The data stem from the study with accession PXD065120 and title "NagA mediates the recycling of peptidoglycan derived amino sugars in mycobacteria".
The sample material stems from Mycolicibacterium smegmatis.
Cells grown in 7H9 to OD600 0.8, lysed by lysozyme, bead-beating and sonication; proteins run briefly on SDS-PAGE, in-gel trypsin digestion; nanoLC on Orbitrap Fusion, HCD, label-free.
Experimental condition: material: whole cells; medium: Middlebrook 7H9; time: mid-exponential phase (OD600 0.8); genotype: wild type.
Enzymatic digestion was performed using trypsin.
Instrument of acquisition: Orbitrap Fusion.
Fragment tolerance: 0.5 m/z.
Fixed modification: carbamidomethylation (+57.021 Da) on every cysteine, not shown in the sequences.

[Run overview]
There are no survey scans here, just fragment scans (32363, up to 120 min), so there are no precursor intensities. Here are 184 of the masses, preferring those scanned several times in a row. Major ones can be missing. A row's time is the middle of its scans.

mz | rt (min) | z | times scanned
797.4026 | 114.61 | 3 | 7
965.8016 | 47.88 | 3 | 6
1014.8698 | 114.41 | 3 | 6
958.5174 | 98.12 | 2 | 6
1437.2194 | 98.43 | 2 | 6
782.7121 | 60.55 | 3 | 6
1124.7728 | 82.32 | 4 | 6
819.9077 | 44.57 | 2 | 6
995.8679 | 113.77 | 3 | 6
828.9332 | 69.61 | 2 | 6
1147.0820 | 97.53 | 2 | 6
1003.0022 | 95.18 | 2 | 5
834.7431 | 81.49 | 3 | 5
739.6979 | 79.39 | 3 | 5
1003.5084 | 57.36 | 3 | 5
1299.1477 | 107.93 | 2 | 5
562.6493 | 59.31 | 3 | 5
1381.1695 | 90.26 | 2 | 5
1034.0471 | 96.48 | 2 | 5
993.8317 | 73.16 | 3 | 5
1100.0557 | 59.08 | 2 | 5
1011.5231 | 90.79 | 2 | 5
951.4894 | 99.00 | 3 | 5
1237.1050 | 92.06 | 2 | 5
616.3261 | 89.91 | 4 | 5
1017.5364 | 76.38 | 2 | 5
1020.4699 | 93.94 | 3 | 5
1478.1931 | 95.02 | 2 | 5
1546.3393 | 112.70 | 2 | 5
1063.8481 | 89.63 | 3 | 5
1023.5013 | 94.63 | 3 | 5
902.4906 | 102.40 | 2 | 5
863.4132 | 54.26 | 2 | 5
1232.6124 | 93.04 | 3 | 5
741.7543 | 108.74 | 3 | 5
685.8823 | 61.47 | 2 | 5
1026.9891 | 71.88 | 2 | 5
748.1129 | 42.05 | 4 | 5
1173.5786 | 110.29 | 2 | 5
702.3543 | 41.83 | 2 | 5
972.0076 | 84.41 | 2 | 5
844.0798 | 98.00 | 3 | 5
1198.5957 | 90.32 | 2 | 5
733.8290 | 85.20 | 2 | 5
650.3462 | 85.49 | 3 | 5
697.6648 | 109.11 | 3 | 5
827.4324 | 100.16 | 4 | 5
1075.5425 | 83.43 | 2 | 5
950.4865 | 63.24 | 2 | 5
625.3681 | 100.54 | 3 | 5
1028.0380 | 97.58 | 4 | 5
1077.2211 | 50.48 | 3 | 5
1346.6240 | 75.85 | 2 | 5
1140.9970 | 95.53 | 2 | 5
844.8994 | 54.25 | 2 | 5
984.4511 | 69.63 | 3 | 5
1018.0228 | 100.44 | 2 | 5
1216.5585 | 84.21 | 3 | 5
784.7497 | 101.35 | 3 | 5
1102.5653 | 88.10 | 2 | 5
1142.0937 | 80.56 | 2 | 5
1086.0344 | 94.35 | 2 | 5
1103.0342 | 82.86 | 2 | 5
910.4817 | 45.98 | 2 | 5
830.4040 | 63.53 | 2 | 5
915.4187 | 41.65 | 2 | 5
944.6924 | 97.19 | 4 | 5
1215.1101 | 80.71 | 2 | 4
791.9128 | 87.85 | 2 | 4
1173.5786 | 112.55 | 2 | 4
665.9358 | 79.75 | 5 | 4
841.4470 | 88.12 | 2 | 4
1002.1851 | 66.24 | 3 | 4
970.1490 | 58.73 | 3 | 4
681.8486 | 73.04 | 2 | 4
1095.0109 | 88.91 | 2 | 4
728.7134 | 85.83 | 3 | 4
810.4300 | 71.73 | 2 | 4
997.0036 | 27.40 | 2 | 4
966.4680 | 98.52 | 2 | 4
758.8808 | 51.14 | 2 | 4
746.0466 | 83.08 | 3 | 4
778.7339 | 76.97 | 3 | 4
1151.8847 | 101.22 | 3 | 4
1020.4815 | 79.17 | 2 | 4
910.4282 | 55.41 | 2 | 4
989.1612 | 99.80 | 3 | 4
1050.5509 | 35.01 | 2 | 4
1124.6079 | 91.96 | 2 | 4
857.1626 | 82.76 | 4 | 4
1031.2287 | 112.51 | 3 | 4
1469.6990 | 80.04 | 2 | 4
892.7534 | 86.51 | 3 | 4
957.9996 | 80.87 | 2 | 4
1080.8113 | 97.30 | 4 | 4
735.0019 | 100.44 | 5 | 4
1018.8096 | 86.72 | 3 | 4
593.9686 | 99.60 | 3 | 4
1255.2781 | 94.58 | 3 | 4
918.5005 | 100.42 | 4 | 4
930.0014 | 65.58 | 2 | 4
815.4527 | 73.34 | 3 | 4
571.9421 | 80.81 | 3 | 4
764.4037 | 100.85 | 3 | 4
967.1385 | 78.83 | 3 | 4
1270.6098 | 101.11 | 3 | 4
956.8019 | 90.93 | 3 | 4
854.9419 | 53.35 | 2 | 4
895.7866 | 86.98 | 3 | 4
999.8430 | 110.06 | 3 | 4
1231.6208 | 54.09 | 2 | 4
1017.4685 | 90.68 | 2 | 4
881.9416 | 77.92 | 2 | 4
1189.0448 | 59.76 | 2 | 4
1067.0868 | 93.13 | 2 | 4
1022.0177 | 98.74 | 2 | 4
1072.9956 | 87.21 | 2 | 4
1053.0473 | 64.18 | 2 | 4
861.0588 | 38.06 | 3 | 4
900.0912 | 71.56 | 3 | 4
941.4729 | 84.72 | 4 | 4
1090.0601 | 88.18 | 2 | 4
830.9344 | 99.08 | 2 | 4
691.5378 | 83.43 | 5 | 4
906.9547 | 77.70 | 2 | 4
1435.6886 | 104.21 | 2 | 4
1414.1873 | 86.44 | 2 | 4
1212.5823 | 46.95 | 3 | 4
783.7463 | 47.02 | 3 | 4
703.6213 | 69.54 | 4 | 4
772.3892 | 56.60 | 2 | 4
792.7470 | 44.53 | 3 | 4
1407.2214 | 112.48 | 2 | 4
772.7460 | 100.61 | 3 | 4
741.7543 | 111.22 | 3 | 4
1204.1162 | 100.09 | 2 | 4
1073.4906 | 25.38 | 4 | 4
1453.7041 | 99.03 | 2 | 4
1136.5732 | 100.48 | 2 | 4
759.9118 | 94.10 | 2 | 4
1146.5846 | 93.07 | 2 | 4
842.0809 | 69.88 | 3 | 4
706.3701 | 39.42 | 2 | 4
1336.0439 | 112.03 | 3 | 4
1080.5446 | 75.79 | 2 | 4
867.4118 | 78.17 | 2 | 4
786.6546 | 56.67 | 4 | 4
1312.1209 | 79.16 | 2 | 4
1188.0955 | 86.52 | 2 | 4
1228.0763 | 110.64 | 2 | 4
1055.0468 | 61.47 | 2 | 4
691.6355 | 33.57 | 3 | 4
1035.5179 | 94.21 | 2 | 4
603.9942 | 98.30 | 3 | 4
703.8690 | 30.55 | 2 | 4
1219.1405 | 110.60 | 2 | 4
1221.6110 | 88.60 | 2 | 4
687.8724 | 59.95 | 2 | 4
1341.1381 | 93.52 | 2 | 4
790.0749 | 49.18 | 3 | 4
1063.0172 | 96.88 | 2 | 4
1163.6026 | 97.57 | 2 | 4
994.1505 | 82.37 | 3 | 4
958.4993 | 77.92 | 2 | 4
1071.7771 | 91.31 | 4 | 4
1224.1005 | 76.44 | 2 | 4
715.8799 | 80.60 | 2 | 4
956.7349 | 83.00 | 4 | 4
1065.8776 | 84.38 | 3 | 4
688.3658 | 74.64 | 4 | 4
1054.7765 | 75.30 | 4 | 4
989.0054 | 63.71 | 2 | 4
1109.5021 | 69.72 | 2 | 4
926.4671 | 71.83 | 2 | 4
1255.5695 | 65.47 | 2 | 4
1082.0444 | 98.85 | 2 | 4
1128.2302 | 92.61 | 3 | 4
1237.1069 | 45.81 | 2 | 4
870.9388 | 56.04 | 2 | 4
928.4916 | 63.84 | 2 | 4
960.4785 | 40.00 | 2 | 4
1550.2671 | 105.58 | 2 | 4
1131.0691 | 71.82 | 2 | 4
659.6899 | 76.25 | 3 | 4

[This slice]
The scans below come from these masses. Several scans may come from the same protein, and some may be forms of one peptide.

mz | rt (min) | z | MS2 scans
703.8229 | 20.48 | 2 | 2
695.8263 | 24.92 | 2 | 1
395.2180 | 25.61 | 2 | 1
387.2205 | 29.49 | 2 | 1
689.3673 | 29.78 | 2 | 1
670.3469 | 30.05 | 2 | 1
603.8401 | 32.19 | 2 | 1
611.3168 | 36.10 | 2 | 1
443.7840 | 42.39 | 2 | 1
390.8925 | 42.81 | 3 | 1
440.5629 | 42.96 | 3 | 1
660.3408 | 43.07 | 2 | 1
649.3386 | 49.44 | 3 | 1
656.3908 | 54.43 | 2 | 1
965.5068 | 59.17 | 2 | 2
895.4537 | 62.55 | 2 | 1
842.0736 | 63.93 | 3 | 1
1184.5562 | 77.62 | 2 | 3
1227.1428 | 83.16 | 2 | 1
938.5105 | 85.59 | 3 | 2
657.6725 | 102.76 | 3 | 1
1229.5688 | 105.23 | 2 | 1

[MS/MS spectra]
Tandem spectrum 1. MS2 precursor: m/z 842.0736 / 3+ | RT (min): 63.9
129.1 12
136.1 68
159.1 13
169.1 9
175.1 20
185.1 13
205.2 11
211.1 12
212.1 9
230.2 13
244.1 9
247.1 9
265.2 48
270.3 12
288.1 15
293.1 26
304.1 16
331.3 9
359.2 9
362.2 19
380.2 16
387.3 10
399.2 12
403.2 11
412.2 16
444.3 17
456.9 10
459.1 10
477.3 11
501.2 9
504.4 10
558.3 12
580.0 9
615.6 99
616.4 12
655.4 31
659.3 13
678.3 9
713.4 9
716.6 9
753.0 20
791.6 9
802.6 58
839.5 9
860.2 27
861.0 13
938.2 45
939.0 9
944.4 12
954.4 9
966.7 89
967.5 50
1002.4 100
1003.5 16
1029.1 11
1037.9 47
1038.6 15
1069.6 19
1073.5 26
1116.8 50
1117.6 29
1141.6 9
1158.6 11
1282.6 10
Call: YESAAAGGVDTASDAPIAFGNDLRR
Probability: 0.99
Protein: 3-ketoacyl-CoA thiolase (MSMEG_0373, A0QPE8)
Fragment assignments: 136.1 imm Y; 175.1 y1; 265.2 a2; 293.1 b2; 331.3 y2; 362.2 b3-H2O; 380.2 b3; 444.3 y3; 580.0 y10^2+; 615.6 y11^2+; 655.4 y5-H2O; 713.4 y6-NH3; 716.6 y13^2+; 802.6 y15^2+; 860.2 y16^2+; 938.2 y18^2+; 966.7 y19^2+; 1002.4 y20^2+; 1037.9 y21^2+; 1073.5 y22^2+; 1116.8 y23^2+; 1141.6 y10-NH3; 1158.6 y10

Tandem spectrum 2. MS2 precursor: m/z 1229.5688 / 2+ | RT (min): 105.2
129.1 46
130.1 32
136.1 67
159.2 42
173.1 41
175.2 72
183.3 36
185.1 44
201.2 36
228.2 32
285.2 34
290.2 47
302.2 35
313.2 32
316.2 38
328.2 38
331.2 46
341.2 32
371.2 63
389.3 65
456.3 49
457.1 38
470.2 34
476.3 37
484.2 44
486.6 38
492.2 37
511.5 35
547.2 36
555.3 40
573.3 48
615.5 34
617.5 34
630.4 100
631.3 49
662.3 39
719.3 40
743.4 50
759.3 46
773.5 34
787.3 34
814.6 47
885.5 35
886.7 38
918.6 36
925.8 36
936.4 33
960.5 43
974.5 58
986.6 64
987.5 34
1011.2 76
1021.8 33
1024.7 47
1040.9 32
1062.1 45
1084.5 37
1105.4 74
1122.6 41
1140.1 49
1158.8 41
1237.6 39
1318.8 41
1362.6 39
Call: SDGAYANASNQDMFTAALGGLIDR
Probability: 0.90
Protein: 3-ketoacyl-CoA thiolase (MSMEG_0373, A0QPE8)
Fragment assignments: 136.1 imm Y; 175.2 y1 or a2; 185.1 b2-H2O; 290.2 y2; 313.2 b4-H2O; 331.2 b4; 476.3 b5-H2O; 547.2 b6-H2O; 573.3 y5; 630.4 y6; 631.3 y6 isotope; 743.4 y7; 814.6 y8; 885.5 y9; 986.6 y10; 987.5 y10 isotope

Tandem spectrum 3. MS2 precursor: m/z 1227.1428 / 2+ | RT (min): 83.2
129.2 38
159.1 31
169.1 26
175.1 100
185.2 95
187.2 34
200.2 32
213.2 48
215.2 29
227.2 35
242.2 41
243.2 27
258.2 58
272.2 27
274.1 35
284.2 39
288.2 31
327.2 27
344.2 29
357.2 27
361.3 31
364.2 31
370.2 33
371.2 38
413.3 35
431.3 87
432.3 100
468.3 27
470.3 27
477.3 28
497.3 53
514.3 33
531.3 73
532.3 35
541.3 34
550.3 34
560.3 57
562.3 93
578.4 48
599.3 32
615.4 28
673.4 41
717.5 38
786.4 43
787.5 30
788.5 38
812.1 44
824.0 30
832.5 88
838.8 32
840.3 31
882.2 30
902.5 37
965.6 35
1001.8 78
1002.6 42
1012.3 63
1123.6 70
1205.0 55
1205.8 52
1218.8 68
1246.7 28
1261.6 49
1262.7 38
Call: TLSEFIVPTINDAAEAAGRPQPR
Probability: 0.90
Protein: Monooxygenase (MSMEG_5732, A0R477)
Fragment assignments: 175.1 y1; 187.2 a2; 215.2 b2; 272.2 y2; 274.1 a3; 284.2 b3-H2O; 413.3 b4-H2O; 431.3 b4; 497.3 y4; 560.3 b5-H2O; 562.3 y11^2+; 578.4 b5; 673.4 b6-H2O; 832.5 y16^2+; 882.2 y17^2+; 1012.3 y19^2+; 1123.6 y11

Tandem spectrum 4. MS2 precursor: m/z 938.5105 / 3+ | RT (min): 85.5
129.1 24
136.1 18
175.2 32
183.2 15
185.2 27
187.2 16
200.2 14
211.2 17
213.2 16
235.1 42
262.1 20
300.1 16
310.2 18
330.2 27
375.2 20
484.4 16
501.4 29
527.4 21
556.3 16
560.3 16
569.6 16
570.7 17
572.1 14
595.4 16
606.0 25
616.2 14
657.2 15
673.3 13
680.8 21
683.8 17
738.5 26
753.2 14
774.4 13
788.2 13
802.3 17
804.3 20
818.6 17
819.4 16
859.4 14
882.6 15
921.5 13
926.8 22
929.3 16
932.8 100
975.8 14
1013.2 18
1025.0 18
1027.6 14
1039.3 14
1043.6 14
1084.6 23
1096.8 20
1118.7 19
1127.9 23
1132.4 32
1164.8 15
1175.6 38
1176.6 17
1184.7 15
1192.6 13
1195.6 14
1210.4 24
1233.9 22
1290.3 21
Call: HPLVISAAAQTAQAAAHGNFTLGLGLGAR
Probability: 0.90
Protein: Monooxygenase (MSMEG_5732, A0R477)
Fragment assignments: 175.2 y1; 235.1 b2; 330.2 b3-H2O; 738.5 y8-H2O; 932.8 prec-H2O^3+; 1013.2 y21^2+; 1084.6 y23^2+; 1118.7 y11; 1127.9 y24^2+; 1175.6 y12; 1176.6 y12 isotope; 1233.9 y26^2+; 1290.3 y27^2+

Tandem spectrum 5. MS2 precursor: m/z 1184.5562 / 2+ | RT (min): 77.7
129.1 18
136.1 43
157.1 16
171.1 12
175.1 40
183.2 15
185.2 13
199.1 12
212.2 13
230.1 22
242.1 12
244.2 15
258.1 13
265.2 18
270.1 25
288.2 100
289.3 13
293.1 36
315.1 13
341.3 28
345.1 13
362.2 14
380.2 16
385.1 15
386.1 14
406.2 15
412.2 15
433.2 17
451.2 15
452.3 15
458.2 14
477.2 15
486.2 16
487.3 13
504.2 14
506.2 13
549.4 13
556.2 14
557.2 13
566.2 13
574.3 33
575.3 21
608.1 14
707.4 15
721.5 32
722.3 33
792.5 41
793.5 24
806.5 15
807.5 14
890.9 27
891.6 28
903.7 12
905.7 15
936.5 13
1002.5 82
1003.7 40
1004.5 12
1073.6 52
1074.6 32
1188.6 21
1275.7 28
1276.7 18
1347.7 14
Compared with scan 1, this peptide measures about 156.10 Da lighter. Shared peaks include that scan's b2, b3 and y1. Moved by the same mass: scan 1's y3 to 288.2 (y2 here), y10 to 1002.5 (y9 here).
Call: YESAAAGGVDTASDAPIAFGNDLR
Probability: 0.99
Protein: 3-ketoacyl-CoA thiolase (MSMEG_0373, A0QPE8)
Fragment assignments: 157.1 y1-H2O; 175.1 y1; 265.2 a2; 288.2 y2; 293.1 b2; 362.2 b3-H2O; 380.2 b3; 433.2 b4-H2O; 451.2 b4; 504.2 b5-H2O; 574.3 y5; 707.4 b8; 721.5 y6; 792.5 y7; 793.5 y7 isotope; 806.5 b9; 1002.5 y9; 1003.7 y9 isotope; 1073.6 y10; 1074.6 y10 isotope; 1188.6 y11; 1275.7 y12; 1276.7 y12 isotope

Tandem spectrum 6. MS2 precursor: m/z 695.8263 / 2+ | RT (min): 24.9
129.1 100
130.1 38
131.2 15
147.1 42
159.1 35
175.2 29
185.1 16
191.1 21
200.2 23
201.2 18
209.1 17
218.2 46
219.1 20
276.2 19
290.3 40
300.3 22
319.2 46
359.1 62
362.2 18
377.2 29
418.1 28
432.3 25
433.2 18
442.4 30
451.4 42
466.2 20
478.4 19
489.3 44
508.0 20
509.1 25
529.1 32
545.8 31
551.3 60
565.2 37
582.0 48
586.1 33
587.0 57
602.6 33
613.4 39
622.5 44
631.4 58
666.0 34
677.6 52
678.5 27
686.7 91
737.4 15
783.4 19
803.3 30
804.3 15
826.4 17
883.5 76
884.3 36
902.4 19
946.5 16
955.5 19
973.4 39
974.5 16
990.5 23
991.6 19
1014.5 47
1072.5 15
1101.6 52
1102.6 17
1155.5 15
Call: TGMSMGEHAAVTAK
Probability: 0.99
Protein: 3-ketoacyl-CoA thiolase (MSMEG_0373, A0QPE8)
Fragment assignments: 129.1 y1-H2O; 147.1 y1; 159.1 b2; 200.2 y2-H2O; 218.2 y2; 290.3 b3; 319.2 y3; 359.1 b4-H2O; 377.2 b4; 418.1 y4; 442.4 y9^2+; 489.3 y5; 508.0 y10^2+; 551.3 y11^2+; 565.2 b6; 686.7 prec-H2O^2+; 826.4 y8; 883.5 y9; 884.3 y9 isotope; 902.4 b9; 955.5 b10-H2O; 973.4 b10; 974.5 b10 isotope; 1014.5 y10; 1072.5 b11; 1101.6 y11; 1102.6 y11 isotope; 1155.5 b12-H2O

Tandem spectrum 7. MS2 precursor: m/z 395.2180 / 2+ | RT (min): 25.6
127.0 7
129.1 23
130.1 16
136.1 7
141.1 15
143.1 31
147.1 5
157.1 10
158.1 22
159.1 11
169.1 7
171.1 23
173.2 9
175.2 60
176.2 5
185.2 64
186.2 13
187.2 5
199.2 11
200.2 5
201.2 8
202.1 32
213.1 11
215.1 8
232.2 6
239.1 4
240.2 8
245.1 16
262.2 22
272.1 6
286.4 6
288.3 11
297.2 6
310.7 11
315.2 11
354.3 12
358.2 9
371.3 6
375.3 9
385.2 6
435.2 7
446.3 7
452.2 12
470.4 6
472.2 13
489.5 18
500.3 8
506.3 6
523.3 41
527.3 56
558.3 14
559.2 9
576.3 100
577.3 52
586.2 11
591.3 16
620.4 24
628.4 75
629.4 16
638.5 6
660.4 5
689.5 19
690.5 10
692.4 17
Call: PTGVM(ox)LR
Probability: 0.90
Protein: Monooxygenase (MSMEG_5732, A0R477)
Fragment assignments: 157.1 y1-H2O; 158.1 y1-NH3; 171.1 a2; 175.2 y1; 199.2 b2; 288.3 y2; 435.2 y3; 591.3 y5; 692.4 y6

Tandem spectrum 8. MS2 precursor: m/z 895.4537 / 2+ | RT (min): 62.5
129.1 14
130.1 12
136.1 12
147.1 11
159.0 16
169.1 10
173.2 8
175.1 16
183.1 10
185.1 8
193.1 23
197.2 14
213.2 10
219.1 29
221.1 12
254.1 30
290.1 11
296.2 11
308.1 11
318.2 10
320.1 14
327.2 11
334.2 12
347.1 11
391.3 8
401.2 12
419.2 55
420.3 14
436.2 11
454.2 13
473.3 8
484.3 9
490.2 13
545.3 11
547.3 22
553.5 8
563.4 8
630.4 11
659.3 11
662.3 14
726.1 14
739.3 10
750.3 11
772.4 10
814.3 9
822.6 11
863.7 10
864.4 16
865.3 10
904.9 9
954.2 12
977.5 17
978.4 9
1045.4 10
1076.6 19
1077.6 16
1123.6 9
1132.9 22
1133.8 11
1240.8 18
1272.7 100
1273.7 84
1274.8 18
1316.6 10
Call: VTAM(ox)VPVVLSDDAETAR
Probability: 0.99
Protein: Monooxygenase (MSMEG_5732, A0R477)
Fragment assignments: 173.2 a2; 175.1 y1; 183.1 b2-H2O; 254.1 b3-H2O; 347.1 y3; 391.3 a4; 401.2 b4-H2O; 419.2 b4; 420.3 b4 isotope; 490.2 a5; 547.3 y5; 662.3 y6; 864.4 y8; 865.3 y8 isotope; 977.5 y9; 978.4 y9 isotope; 1076.6 y10; 1077.6 y10 isotope; 1272.7 y12; 1273.7 y12 isotope

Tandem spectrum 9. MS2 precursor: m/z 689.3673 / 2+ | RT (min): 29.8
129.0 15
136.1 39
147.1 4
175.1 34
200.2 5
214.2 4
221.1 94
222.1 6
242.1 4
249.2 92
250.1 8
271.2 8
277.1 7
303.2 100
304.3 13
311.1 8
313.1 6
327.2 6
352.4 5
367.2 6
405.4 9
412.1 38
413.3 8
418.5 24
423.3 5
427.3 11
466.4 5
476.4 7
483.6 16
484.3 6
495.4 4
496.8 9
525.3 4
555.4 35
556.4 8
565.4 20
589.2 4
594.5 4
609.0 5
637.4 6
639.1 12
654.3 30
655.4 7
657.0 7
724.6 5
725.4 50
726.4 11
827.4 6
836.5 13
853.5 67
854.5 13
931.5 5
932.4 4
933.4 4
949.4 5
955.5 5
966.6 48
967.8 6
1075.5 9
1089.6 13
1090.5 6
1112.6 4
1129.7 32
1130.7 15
Call: TFYLQAVHDKR
Probability: 0.99
Protein: DUF3090 domain-containing protein (MSMEI_4094, I7G4K0)
Fragment assignments: 136.1 imm Y; 175.1 y1; 221.1 a2; 249.2 b2; 303.2 y2; 412.1 b3; 413.3 b3 isotope; 427.3 y7^2+; 525.3 b4; 555.4 y4; 556.4 y4 isotope; 565.4 y9^2+; 637.4 y5-NH3; 639.1 y10^2+; 654.3 y5; 655.4 y5 isotope; 725.4 y6; 726.4 y6 isotope; 836.5 y7-NH3; 853.5 y7; 854.5 y7 isotope; 966.6 y8; 967.8 y8 isotope; 1075.5 b9; 1112.6 y9-NH3; 1129.7 y9; 1130.7 y9 isotope

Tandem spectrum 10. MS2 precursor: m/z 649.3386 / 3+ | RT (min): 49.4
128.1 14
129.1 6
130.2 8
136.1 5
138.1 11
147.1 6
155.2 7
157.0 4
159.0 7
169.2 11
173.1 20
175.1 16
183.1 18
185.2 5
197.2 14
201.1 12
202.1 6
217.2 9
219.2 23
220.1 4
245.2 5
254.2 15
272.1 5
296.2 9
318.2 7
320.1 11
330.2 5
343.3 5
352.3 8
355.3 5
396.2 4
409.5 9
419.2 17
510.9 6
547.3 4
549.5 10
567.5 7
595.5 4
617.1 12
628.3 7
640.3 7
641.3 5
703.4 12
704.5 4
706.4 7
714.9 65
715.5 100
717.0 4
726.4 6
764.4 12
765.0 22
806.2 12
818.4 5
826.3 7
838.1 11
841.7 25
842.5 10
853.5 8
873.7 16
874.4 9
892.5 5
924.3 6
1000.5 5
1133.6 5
Compared with scan 8, the neutral mass is about 156.10 Da heavier. Shared peaks include scan 8's b4 and y1. Moved by the same mass: scan 8's y5 to 703.4 (y6 here), y6 to 818.4 (y7 here), y9 to 1133.6 (y10 here).
Call: VTAM(ox)VPVVLSDDAETARR
Probability: 0.99
Protein: Monooxygenase (MSMEG_5732, A0R477)
Fragment assignments: 173.1 a2; 175.1 y1; 183.1 b2-H2O; 201.1 b2; 254.2 b3-H2O; 272.1 b3; 352.3 y6^2+; 419.2 b4; 510.9 y9^2+; 567.5 y10^2+; 617.1 y11^2+; 703.4 y6; 704.5 y6 isotope; 714.9 y13^2+; 818.4 y7; 838.1 y15^2+; 873.7 y16^2+; 1133.6 y10

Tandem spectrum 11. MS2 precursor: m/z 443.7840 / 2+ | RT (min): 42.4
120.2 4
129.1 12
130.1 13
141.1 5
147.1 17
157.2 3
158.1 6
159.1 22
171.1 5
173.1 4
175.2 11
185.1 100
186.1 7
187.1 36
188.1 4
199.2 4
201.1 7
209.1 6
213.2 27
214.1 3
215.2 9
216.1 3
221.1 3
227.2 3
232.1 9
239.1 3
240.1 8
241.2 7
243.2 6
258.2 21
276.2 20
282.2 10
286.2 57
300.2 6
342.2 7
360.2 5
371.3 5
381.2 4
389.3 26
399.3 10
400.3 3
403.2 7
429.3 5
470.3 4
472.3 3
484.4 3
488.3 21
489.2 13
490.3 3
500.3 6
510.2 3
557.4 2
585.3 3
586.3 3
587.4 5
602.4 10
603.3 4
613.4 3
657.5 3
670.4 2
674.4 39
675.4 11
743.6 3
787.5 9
Call: VISVVLEK
Probability: 0.99
Protein: DUF3090 domain-containing protein (MSMEI_4094, I7G4K0)
Fragment assignments: 129.1 y1-H2O; 130.1 y1-NH3; 147.1 y1; 185.1 a2; 213.2 b2; 258.2 y2-H2O; 276.2 y2; 282.2 b3-H2O; 300.2 b3; 381.2 b4-H2O; 389.3 y3; 399.3 b4; 400.3 b4 isotope; 488.3 y4; 587.4 y5; 657.5 y6-NH3; 674.4 y6; 675.4 y6 isotope; 787.5 y7

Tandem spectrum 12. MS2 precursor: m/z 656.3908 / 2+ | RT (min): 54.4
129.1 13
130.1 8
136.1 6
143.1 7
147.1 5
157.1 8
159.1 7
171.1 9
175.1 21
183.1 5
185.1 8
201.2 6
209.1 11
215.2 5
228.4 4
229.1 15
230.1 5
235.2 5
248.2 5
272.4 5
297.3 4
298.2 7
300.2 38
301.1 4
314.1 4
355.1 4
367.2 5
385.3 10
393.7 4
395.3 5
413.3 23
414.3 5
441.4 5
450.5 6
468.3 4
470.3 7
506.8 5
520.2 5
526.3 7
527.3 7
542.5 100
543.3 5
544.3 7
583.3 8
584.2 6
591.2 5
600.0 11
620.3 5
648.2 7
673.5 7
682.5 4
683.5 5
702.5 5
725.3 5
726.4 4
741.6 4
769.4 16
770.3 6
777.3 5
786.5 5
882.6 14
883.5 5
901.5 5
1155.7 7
Call: IDALLLEVNRR
Probability: 0.99
Protein: DUF3090 domain-containing protein (MSMEI_4094, I7G4K0)
Fragment assignments: 157.1 y1-H2O; 175.1 y1; 201.2 a2; 229.1 b2; 300.2 b3; 385.3 a4; 393.7 y6^2+; 395.3 b4-H2O; 413.3 b4; 414.3 b4 isotope; 506.8 y8^2+; 542.5 y9^2+; 544.3 y4; 600.0 y10^2+; 673.5 y5; 769.4 y6-NH3; 770.3 y6-NH3 isotope; 786.5 y6

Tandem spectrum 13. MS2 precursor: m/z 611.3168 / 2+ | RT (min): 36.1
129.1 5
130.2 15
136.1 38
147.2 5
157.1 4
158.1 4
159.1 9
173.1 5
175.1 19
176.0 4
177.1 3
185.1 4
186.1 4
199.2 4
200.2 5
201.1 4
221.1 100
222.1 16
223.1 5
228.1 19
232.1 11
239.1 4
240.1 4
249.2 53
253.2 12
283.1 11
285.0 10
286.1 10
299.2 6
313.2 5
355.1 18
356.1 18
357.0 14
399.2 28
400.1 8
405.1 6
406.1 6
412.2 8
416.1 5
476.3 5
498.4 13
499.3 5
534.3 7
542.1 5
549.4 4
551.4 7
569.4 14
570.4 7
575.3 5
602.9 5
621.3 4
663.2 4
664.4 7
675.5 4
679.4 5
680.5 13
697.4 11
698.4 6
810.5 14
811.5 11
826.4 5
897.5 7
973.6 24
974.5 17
Against scan 9, the neutral mass is about 156.10 Da lighter. Shared peaks include that scan's b2 and b3. Shifted by that mass: that scan's y2 to 147.2 (y1 here), y4 to 399.2 (y3 here), y5 to 498.4 (y4 here), y6 to 569.4 (y5 here), y7 to 697.4 (y6 here).
Call: TFYLQAVHDK
Probability: 0.99
Protein: DUF3090 domain-containing protein (MSMEI_4094, I7G4K0)
Fragment assignments: 129.1 y1-H2O; 130.2 y1-NH3; 136.1 imm Y; 147.2 y1; 221.1 a2; 232.1 b2-NH3; 249.2 b2; 399.2 y3; 400.1 y3 isotope; 412.2 b3; 498.4 y4; 499.3 y4 isotope; 551.4 y5-H2O; 569.4 y5; 570.4 y5 isotope; 679.4 y6-H2O; 680.5 y6-NH3; 697.4 y6; 698.4 y6 isotope; 810.5 y7; 973.6 y8; 974.5 y8 isotope

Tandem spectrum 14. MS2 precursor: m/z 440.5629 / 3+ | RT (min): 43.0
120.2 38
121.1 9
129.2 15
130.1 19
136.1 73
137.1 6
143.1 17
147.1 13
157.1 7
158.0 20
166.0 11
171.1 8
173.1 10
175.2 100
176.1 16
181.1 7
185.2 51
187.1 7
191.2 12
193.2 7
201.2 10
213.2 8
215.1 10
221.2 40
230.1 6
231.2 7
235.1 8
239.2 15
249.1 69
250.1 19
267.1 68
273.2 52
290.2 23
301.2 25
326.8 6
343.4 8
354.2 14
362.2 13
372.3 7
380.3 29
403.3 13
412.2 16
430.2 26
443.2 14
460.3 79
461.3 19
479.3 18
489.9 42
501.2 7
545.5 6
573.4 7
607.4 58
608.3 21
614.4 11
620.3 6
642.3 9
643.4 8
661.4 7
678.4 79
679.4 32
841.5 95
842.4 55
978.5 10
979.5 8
Call: VIEHYAFGIDR
Probability: 0.99
Protein: Monooxygenase (MSMEG_5732, A0R477)
Fragment assignments: 120.2 imm F; 136.1 imm Y; 157.1 y1-H2O; 175.2 y1; 185.2 a2; 213.2 b2; 273.2 y2-NH3; 290.2 y2; 403.3 y3; 460.3 y4; 479.3 b4; 489.9 y8^2+; 545.5 y9-H2O^2+; 573.4 b10^2+; 607.4 y5; 608.3 y5 isotope; 642.3 b5; 661.4 y6-NH3; 678.4 y6; 679.4 y6 isotope; 841.5 y7; 842.4 y7 isotope; 978.5 y8

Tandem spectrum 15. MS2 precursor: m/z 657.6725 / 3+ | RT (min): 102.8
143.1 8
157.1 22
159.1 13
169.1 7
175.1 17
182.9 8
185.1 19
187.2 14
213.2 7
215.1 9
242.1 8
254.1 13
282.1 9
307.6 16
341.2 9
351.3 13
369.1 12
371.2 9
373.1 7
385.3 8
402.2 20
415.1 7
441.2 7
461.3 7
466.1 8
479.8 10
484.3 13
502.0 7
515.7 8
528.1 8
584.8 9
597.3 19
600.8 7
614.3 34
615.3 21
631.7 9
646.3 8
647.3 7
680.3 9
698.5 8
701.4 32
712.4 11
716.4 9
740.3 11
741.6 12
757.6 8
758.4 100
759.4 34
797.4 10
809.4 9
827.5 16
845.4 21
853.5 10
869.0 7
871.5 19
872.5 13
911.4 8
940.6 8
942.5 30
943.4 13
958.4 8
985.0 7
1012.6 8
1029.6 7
Call: EGISDLTELAALGSPDQVR
Probability: 0.99
Protein: Monooxygenase (MSMEG_5732, A0R477)
Fragment assignments: 157.1 y1-H2O; 159.1 a2; 169.1 b2-H2O; 175.1 y1; 187.2 b2; 282.1 b3-H2O; 351.3 y6^2+; 369.1 b4-H2O; 402.2 y3; 479.8 b9^2+; 515.7 b10^2+; 597.3 y5-NH3 or b6-H2O; 614.3 y5; 701.4 y6; 716.4 b7; 758.4 y7; 759.4 y7 isotope; 845.4 b8; 853.5 y8-H2O; 871.5 y8; 872.5 y8 isotope; 942.5 y9; 943.4 y9 isotope; 958.4 b9; 1029.6 b10

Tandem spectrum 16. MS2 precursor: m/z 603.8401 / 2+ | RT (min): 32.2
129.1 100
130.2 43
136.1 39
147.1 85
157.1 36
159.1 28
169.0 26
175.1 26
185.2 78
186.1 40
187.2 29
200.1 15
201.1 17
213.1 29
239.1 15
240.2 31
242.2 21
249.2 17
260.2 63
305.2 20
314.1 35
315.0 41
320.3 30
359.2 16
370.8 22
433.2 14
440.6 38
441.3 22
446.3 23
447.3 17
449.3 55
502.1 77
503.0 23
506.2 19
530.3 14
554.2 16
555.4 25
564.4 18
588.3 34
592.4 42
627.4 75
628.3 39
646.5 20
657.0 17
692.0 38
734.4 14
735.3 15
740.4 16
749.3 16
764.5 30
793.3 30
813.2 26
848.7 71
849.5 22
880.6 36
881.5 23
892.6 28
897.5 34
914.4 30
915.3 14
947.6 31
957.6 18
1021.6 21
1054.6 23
Call: GEQKEYLVLK
Probability: 0.99
Protein: RNA polymerase-binding transcription factor CarD (carD, A0R561)
Fragment assignments: 129.1 y1-H2O; 136.1 imm Y; 147.1 y1; 159.1 a2; 169.0 b2-H2O; 242.2 y2-H2O; 260.2 y2; 315.0 b3; 359.2 y3; 554.2 b5-H2O; 555.4 b5-NH3; 735.3 b6; 764.5 y6; 892.6 y7; 947.6 b8

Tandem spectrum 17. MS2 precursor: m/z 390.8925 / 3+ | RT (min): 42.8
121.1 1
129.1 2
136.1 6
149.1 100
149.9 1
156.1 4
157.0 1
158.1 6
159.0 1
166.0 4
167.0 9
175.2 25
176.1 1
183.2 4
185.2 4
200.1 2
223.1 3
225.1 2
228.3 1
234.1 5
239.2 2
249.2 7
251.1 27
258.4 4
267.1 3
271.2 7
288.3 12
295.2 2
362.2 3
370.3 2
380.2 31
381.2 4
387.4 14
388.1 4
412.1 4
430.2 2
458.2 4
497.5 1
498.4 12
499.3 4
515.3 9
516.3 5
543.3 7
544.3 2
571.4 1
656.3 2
Call: LHEYLQVLR
Probability: 0.99
Protein: Monooxygenase (MSMEG_5732, A0R477)
Fragment assignments: 136.1 imm Y; 158.1 y1-NH3; 175.2 y1; 223.1 a2; 251.1 b2; 258.4 y4^2+; 271.2 y2-NH3; 288.3 y2; 362.2 b3-H2O; 370.3 y3-NH3; 380.2 b3; 381.2 b3 isotope; 387.4 y3; 498.4 y4-NH3; 499.3 y4-NH3 isotope; 515.3 y4; 543.3 b4; 544.3 b4 isotope

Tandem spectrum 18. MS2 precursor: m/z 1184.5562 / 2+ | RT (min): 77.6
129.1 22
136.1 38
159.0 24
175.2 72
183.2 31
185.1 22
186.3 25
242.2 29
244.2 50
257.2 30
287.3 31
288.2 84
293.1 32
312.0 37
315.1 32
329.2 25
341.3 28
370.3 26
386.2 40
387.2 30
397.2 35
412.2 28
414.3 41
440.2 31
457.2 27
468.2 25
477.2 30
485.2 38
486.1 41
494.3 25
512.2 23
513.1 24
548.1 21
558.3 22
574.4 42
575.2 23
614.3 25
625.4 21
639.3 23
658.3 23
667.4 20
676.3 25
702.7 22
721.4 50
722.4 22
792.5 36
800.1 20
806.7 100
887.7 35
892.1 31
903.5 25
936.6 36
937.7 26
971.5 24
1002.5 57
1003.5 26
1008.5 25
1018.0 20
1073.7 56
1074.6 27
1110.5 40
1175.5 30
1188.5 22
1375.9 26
Same precursor as scan 5 and at about the same time. Shared peaks include that scan's b2, y1, y2, y5, y6, y7, y9 and y10.
Call: YESAAAGGVDTASDAPIAFGNDLR
Probability: 0.90
Protein: 3-ketoacyl-CoA thiolase (MSMEG_0373, A0QPE8)
Fragment assignments: 175.2 y1; 288.2 y2; 293.1 b2; 494.3 a5; 574.4 y5; 721.4 y6; 722.4 y6 isotope; 792.5 y7; 903.5 b10-H2O; 1002.5 y9; 1003.5 y9 isotope; 1073.7 y10; 1074.6 y10 isotope; 1175.5 prec-H2O^2+

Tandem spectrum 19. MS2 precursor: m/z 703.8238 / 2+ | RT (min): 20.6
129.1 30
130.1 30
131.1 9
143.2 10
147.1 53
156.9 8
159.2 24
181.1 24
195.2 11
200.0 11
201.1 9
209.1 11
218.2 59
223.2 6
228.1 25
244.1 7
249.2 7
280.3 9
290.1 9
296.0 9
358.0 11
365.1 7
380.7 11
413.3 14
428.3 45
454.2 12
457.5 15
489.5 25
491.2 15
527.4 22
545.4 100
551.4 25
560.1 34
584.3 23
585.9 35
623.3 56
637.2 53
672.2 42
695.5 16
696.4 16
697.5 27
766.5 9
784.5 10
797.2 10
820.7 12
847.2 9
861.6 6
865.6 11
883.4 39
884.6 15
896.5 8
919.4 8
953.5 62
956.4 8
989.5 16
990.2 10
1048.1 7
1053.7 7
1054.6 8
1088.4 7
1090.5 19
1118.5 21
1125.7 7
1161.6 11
Relative to scan 6, this peptide measures about 16.00 Da heavier. Recurring here: scan 6's b2, b3, y1, y2, y5 and y9. Moved by the same mass: scan 6's b10 to 989.5, b11 to 1088.4.
Call: TGMSM(ox)GEHAAVTAK
Probability: 0.75
Lower-ranked matches: TGM(ox)SMGEHAAVTAK - 0.20
These differ only in where the modification sits.
Protein: 3-ketoacyl-CoA thiolase (MSMEG_0373, A0QPE8)
Fragment assignments for the leading candidate: 129.1 y1-H2O; 147.1 y1; 159.2 b2; 218.2 y2; 290.1 b3; 489.5 y5; 697.5 y7; 847.2 b8; 883.4 y9; 884.6 y9 isotope; 989.5 b10; 1088.4 b11

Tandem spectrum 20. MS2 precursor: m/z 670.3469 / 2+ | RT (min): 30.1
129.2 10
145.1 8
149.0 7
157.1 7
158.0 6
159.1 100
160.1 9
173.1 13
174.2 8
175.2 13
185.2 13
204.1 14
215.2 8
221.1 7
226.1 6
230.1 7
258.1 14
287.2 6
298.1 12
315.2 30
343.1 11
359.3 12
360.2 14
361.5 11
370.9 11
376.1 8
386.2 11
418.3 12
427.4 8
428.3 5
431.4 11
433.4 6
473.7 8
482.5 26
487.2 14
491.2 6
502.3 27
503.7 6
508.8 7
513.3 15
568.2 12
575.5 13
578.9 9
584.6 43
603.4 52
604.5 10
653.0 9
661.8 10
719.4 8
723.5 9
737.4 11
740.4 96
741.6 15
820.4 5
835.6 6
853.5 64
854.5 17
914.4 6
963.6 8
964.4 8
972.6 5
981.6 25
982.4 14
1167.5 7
Call: TAWQLHTAAGGAR
Probability: 0.99
Protein: Twin-arginine translocation pathway signal (MSMEI_6634, I7FP48)
Fragment assignments: 145.1 a2; 157.1 y1-H2O; 159.1 imm W; 173.1 b2; 175.2 y1; 359.3 b3; 360.2 y4; 370.9 y8^2+; 418.3 y9-H2O^2+; 427.4 y9^2+; 431.4 y5; 487.2 b4; 502.3 y6; 575.5 y11-H2O^2+; 584.6 y11^2+; 603.4 y7; 604.5 y7 isotope; 719.4 b6-H2O; 737.4 b6; 740.4 y8; 820.4 b7-H2O; 835.6 y9-H2O; 853.5 y9; 854.5 y9 isotope; 981.6 y10; 982.4 y10 isotope; 1167.5 y11

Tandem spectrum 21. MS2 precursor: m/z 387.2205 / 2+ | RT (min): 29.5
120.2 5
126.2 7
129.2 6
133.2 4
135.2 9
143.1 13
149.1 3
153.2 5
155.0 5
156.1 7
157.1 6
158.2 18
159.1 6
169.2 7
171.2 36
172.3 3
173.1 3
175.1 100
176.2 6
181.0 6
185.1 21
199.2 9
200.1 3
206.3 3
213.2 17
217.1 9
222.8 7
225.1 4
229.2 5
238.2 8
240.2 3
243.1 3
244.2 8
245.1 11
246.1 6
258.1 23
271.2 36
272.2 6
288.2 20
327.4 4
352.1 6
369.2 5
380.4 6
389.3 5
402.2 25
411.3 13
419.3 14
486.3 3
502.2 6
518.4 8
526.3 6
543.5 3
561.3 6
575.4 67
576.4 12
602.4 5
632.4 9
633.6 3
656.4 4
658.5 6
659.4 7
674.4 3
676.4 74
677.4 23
Compared with scan 7, the neutral mass is about 16.00 Da lighter. Shared peaks include scan 7's b2, y1 and y2. Moved by the same mass: that scan's y3 to 419.3, y5 to 575.4, y6 to 676.4.
Call: PTGVMLR
Probability: 0.99
Protein: Monooxygenase (MSMEG_5732, A0R477)
Fragment assignments: 158.2 y1-NH3; 171.2 a2; 175.1 y1; 199.2 b2; 238.2 b3-H2O; 271.2 y2-NH3; 288.2 y2; 402.2 y3-NH3; 419.3 y3; 486.3 b5; 518.4 y4; 575.4 y5; 576.4 y5 isotope; 658.5 y6-H2O; 659.4 y6-NH3; 676.4 y6; 677.4 y6 isotope

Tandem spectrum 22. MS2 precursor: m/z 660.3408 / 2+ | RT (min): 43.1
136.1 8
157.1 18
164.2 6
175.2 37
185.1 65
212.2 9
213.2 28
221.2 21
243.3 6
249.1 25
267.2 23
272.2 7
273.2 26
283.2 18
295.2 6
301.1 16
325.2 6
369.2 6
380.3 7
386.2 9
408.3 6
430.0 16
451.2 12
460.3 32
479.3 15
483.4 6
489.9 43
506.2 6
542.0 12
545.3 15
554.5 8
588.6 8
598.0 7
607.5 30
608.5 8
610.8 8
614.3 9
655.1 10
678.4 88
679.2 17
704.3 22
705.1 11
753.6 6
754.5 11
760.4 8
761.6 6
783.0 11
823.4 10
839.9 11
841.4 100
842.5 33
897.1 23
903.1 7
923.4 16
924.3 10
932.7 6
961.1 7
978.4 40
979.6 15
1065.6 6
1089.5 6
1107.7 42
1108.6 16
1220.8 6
Same neutral mass as scan 14, at another charge and at about the same time. Shared peaks include scan 14's b4, y1, y4, y5, y6, y7, y8 and y8^2+.
Call: VIEHYAFGIDR
Probability: 0.99
Protein: Monooxygenase (MSMEG_5732, A0R477)
Fragment assignments: 136.1 imm Y; 157.1 y1-H2O; 175.2 y1; 185.1 a2; 213.2 b2; 272.2 y2-H2O; 273.2 y2-NH3; 295.2 y5-H2O^2+; 325.2 b3-NH3; 386.2 y3-NH3; 460.3 y4; 479.3 b4; 489.9 y8^2+; 545.3 y9-H2O^2+; 554.5 y9^2+; 607.5 y5; 608.5 y5 isotope; 610.8 y10^2+; 614.3 a5; 678.4 y6; 679.2 y6 isotope; 823.4 y7-H2O; 841.4 y7; 842.5 y7 isotope; 978.4 y8; 979.6 y8 isotope; 1089.5 y9-H2O; 1107.7 y9; 1108.6 y9 isotope; 1220.8 y10

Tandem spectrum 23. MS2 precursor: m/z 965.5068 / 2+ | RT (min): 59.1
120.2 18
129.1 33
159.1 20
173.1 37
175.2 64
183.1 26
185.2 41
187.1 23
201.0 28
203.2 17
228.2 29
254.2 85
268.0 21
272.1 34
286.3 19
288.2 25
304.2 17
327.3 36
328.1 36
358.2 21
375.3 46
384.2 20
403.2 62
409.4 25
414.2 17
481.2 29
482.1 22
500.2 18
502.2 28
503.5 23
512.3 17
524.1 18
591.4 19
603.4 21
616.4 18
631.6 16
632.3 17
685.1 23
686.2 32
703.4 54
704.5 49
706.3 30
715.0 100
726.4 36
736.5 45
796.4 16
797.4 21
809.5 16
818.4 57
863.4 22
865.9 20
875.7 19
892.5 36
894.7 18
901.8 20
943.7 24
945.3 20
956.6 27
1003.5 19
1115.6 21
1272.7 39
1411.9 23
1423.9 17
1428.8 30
Against scan 10, this peptide measures about 15.99 Da lighter. Shared peaks include scan 10's b2, b3, y1, y6, y7 and y13^2+. Moved by the same mass, divided by the ion's charge: scan 10's b4 to 403.2, y16^2+ to 865.9.
Call: VTAMVPVVLSDDAETARR
Probability: 0.99
Protein: Monooxygenase (MSMEG_5732, A0R477)
Fragment assignments: 173.1 a2; 175.2 y1; 183.1 b2-H2O; 201.0 b2; 254.2 b3-H2O; 272.1 b3; 384.2 y3-H2O; 403.2 b4; 502.2 b5; 632.3 y5; 703.4 y6; 715.0 y13^2+; 797.4 b8; 818.4 y7; 865.9 y16^2+; 892.5 b9-H2O; 956.6 prec-H2O^2+; 1003.5 y9-NH3; 1428.8 y13

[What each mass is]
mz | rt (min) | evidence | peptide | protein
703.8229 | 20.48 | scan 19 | TGMSM(ox)GEHAAVTAK (site uncertain) | 3-ketoacyl-CoA thiolase (A0QPE8)
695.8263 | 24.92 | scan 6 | TGMSMGEHAAVTAK | 3-ketoacyl-CoA thiolase (A0QPE8)
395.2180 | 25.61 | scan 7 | PTGVM(ox)LR | Monooxygenase (A0R477)
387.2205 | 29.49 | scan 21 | PTGVMLR | Monooxygenase (A0R477)
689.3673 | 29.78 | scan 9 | TFYLQAVHDKR | DUF3090 domain-containing protein (I7G4K0)
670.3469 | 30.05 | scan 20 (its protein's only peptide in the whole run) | TAWQLHTAAGGAR | Twin-arginine translocation pathway signal (I7FP48) (rests on one peptide)
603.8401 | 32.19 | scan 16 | GEQKEYLVLK | carD
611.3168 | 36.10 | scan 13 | TFYLQAVHDK | DUF3090 domain-containing protein (I7G4K0)
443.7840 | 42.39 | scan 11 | VISVVLEK | DUF3090 domain-containing protein (I7G4K0)
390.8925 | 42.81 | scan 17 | LHEYLQVLR | Monooxygenase (A0R477)
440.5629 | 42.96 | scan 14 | VIEHYAFGIDR | Monooxygenase (A0R477)
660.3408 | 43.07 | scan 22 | VIEHYAFGIDR | Monooxygenase (A0R477)
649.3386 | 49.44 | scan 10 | VTAM(ox)VPVVLSDDAETARR | Monooxygenase (A0R477)
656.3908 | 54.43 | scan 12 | IDALLLEVNRR | DUF3090 domain-containing protein (I7G4K0)
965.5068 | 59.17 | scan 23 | VTAMVPVVLSDDAETARR | Monooxygenase (A0R477)
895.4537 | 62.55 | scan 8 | VTAM(ox)VPVVLSDDAETAR | Monooxygenase (A0R477)
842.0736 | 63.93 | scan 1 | YESAAAGGVDTASDAPIAFGNDLRR | 3-ketoacyl-CoA thiolase (A0QPE8)
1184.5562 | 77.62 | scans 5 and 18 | YESAAAGGVDTASDAPIAFGNDLR | 3-ketoacyl-CoA thiolase (A0QPE8)
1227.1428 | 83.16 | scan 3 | TLSEFIVPTINDAAEAAGRPQPR | Monooxygenase (A0R477)
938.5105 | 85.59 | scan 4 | HPLVISAAAQTAQAAAHGNFTLGLGLGAR | Monooxygenase (A0R477)
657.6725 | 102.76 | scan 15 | EGISDLTELAALGSPDQVR | Monooxygenase (A0R477)
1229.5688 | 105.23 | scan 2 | SDGAYANASNQDMFTAALGGLIDR | 3-ketoacyl-CoA thiolase (A0QPE8)

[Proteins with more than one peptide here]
- Scans 1, 2, 5, 6, 18 and 19: 4 peptides of 3-ketoacyl-CoA thiolase (MSMEG_0373, A0QPE8). These scans cover residues 22-45, 112-136 and 173-186 of its 432 residues.
- Scans 3, 4, 7, 8, 10, 14, 15, 17, 21, 22 and 23: 8 peptides of Monooxygenase (MSMEG_5732, A0R477). These scans cover residues 4-10, 74-113, 120-128, 190-230 and 252-270 of its 306 residues.
- Scans 9, 11, 12 and 13: 4 peptides of DUF3090 domain-containing protein (MSMEI_4094, I7G4K0). These scans cover residues 26-44 and 54-64 of its 195 residues.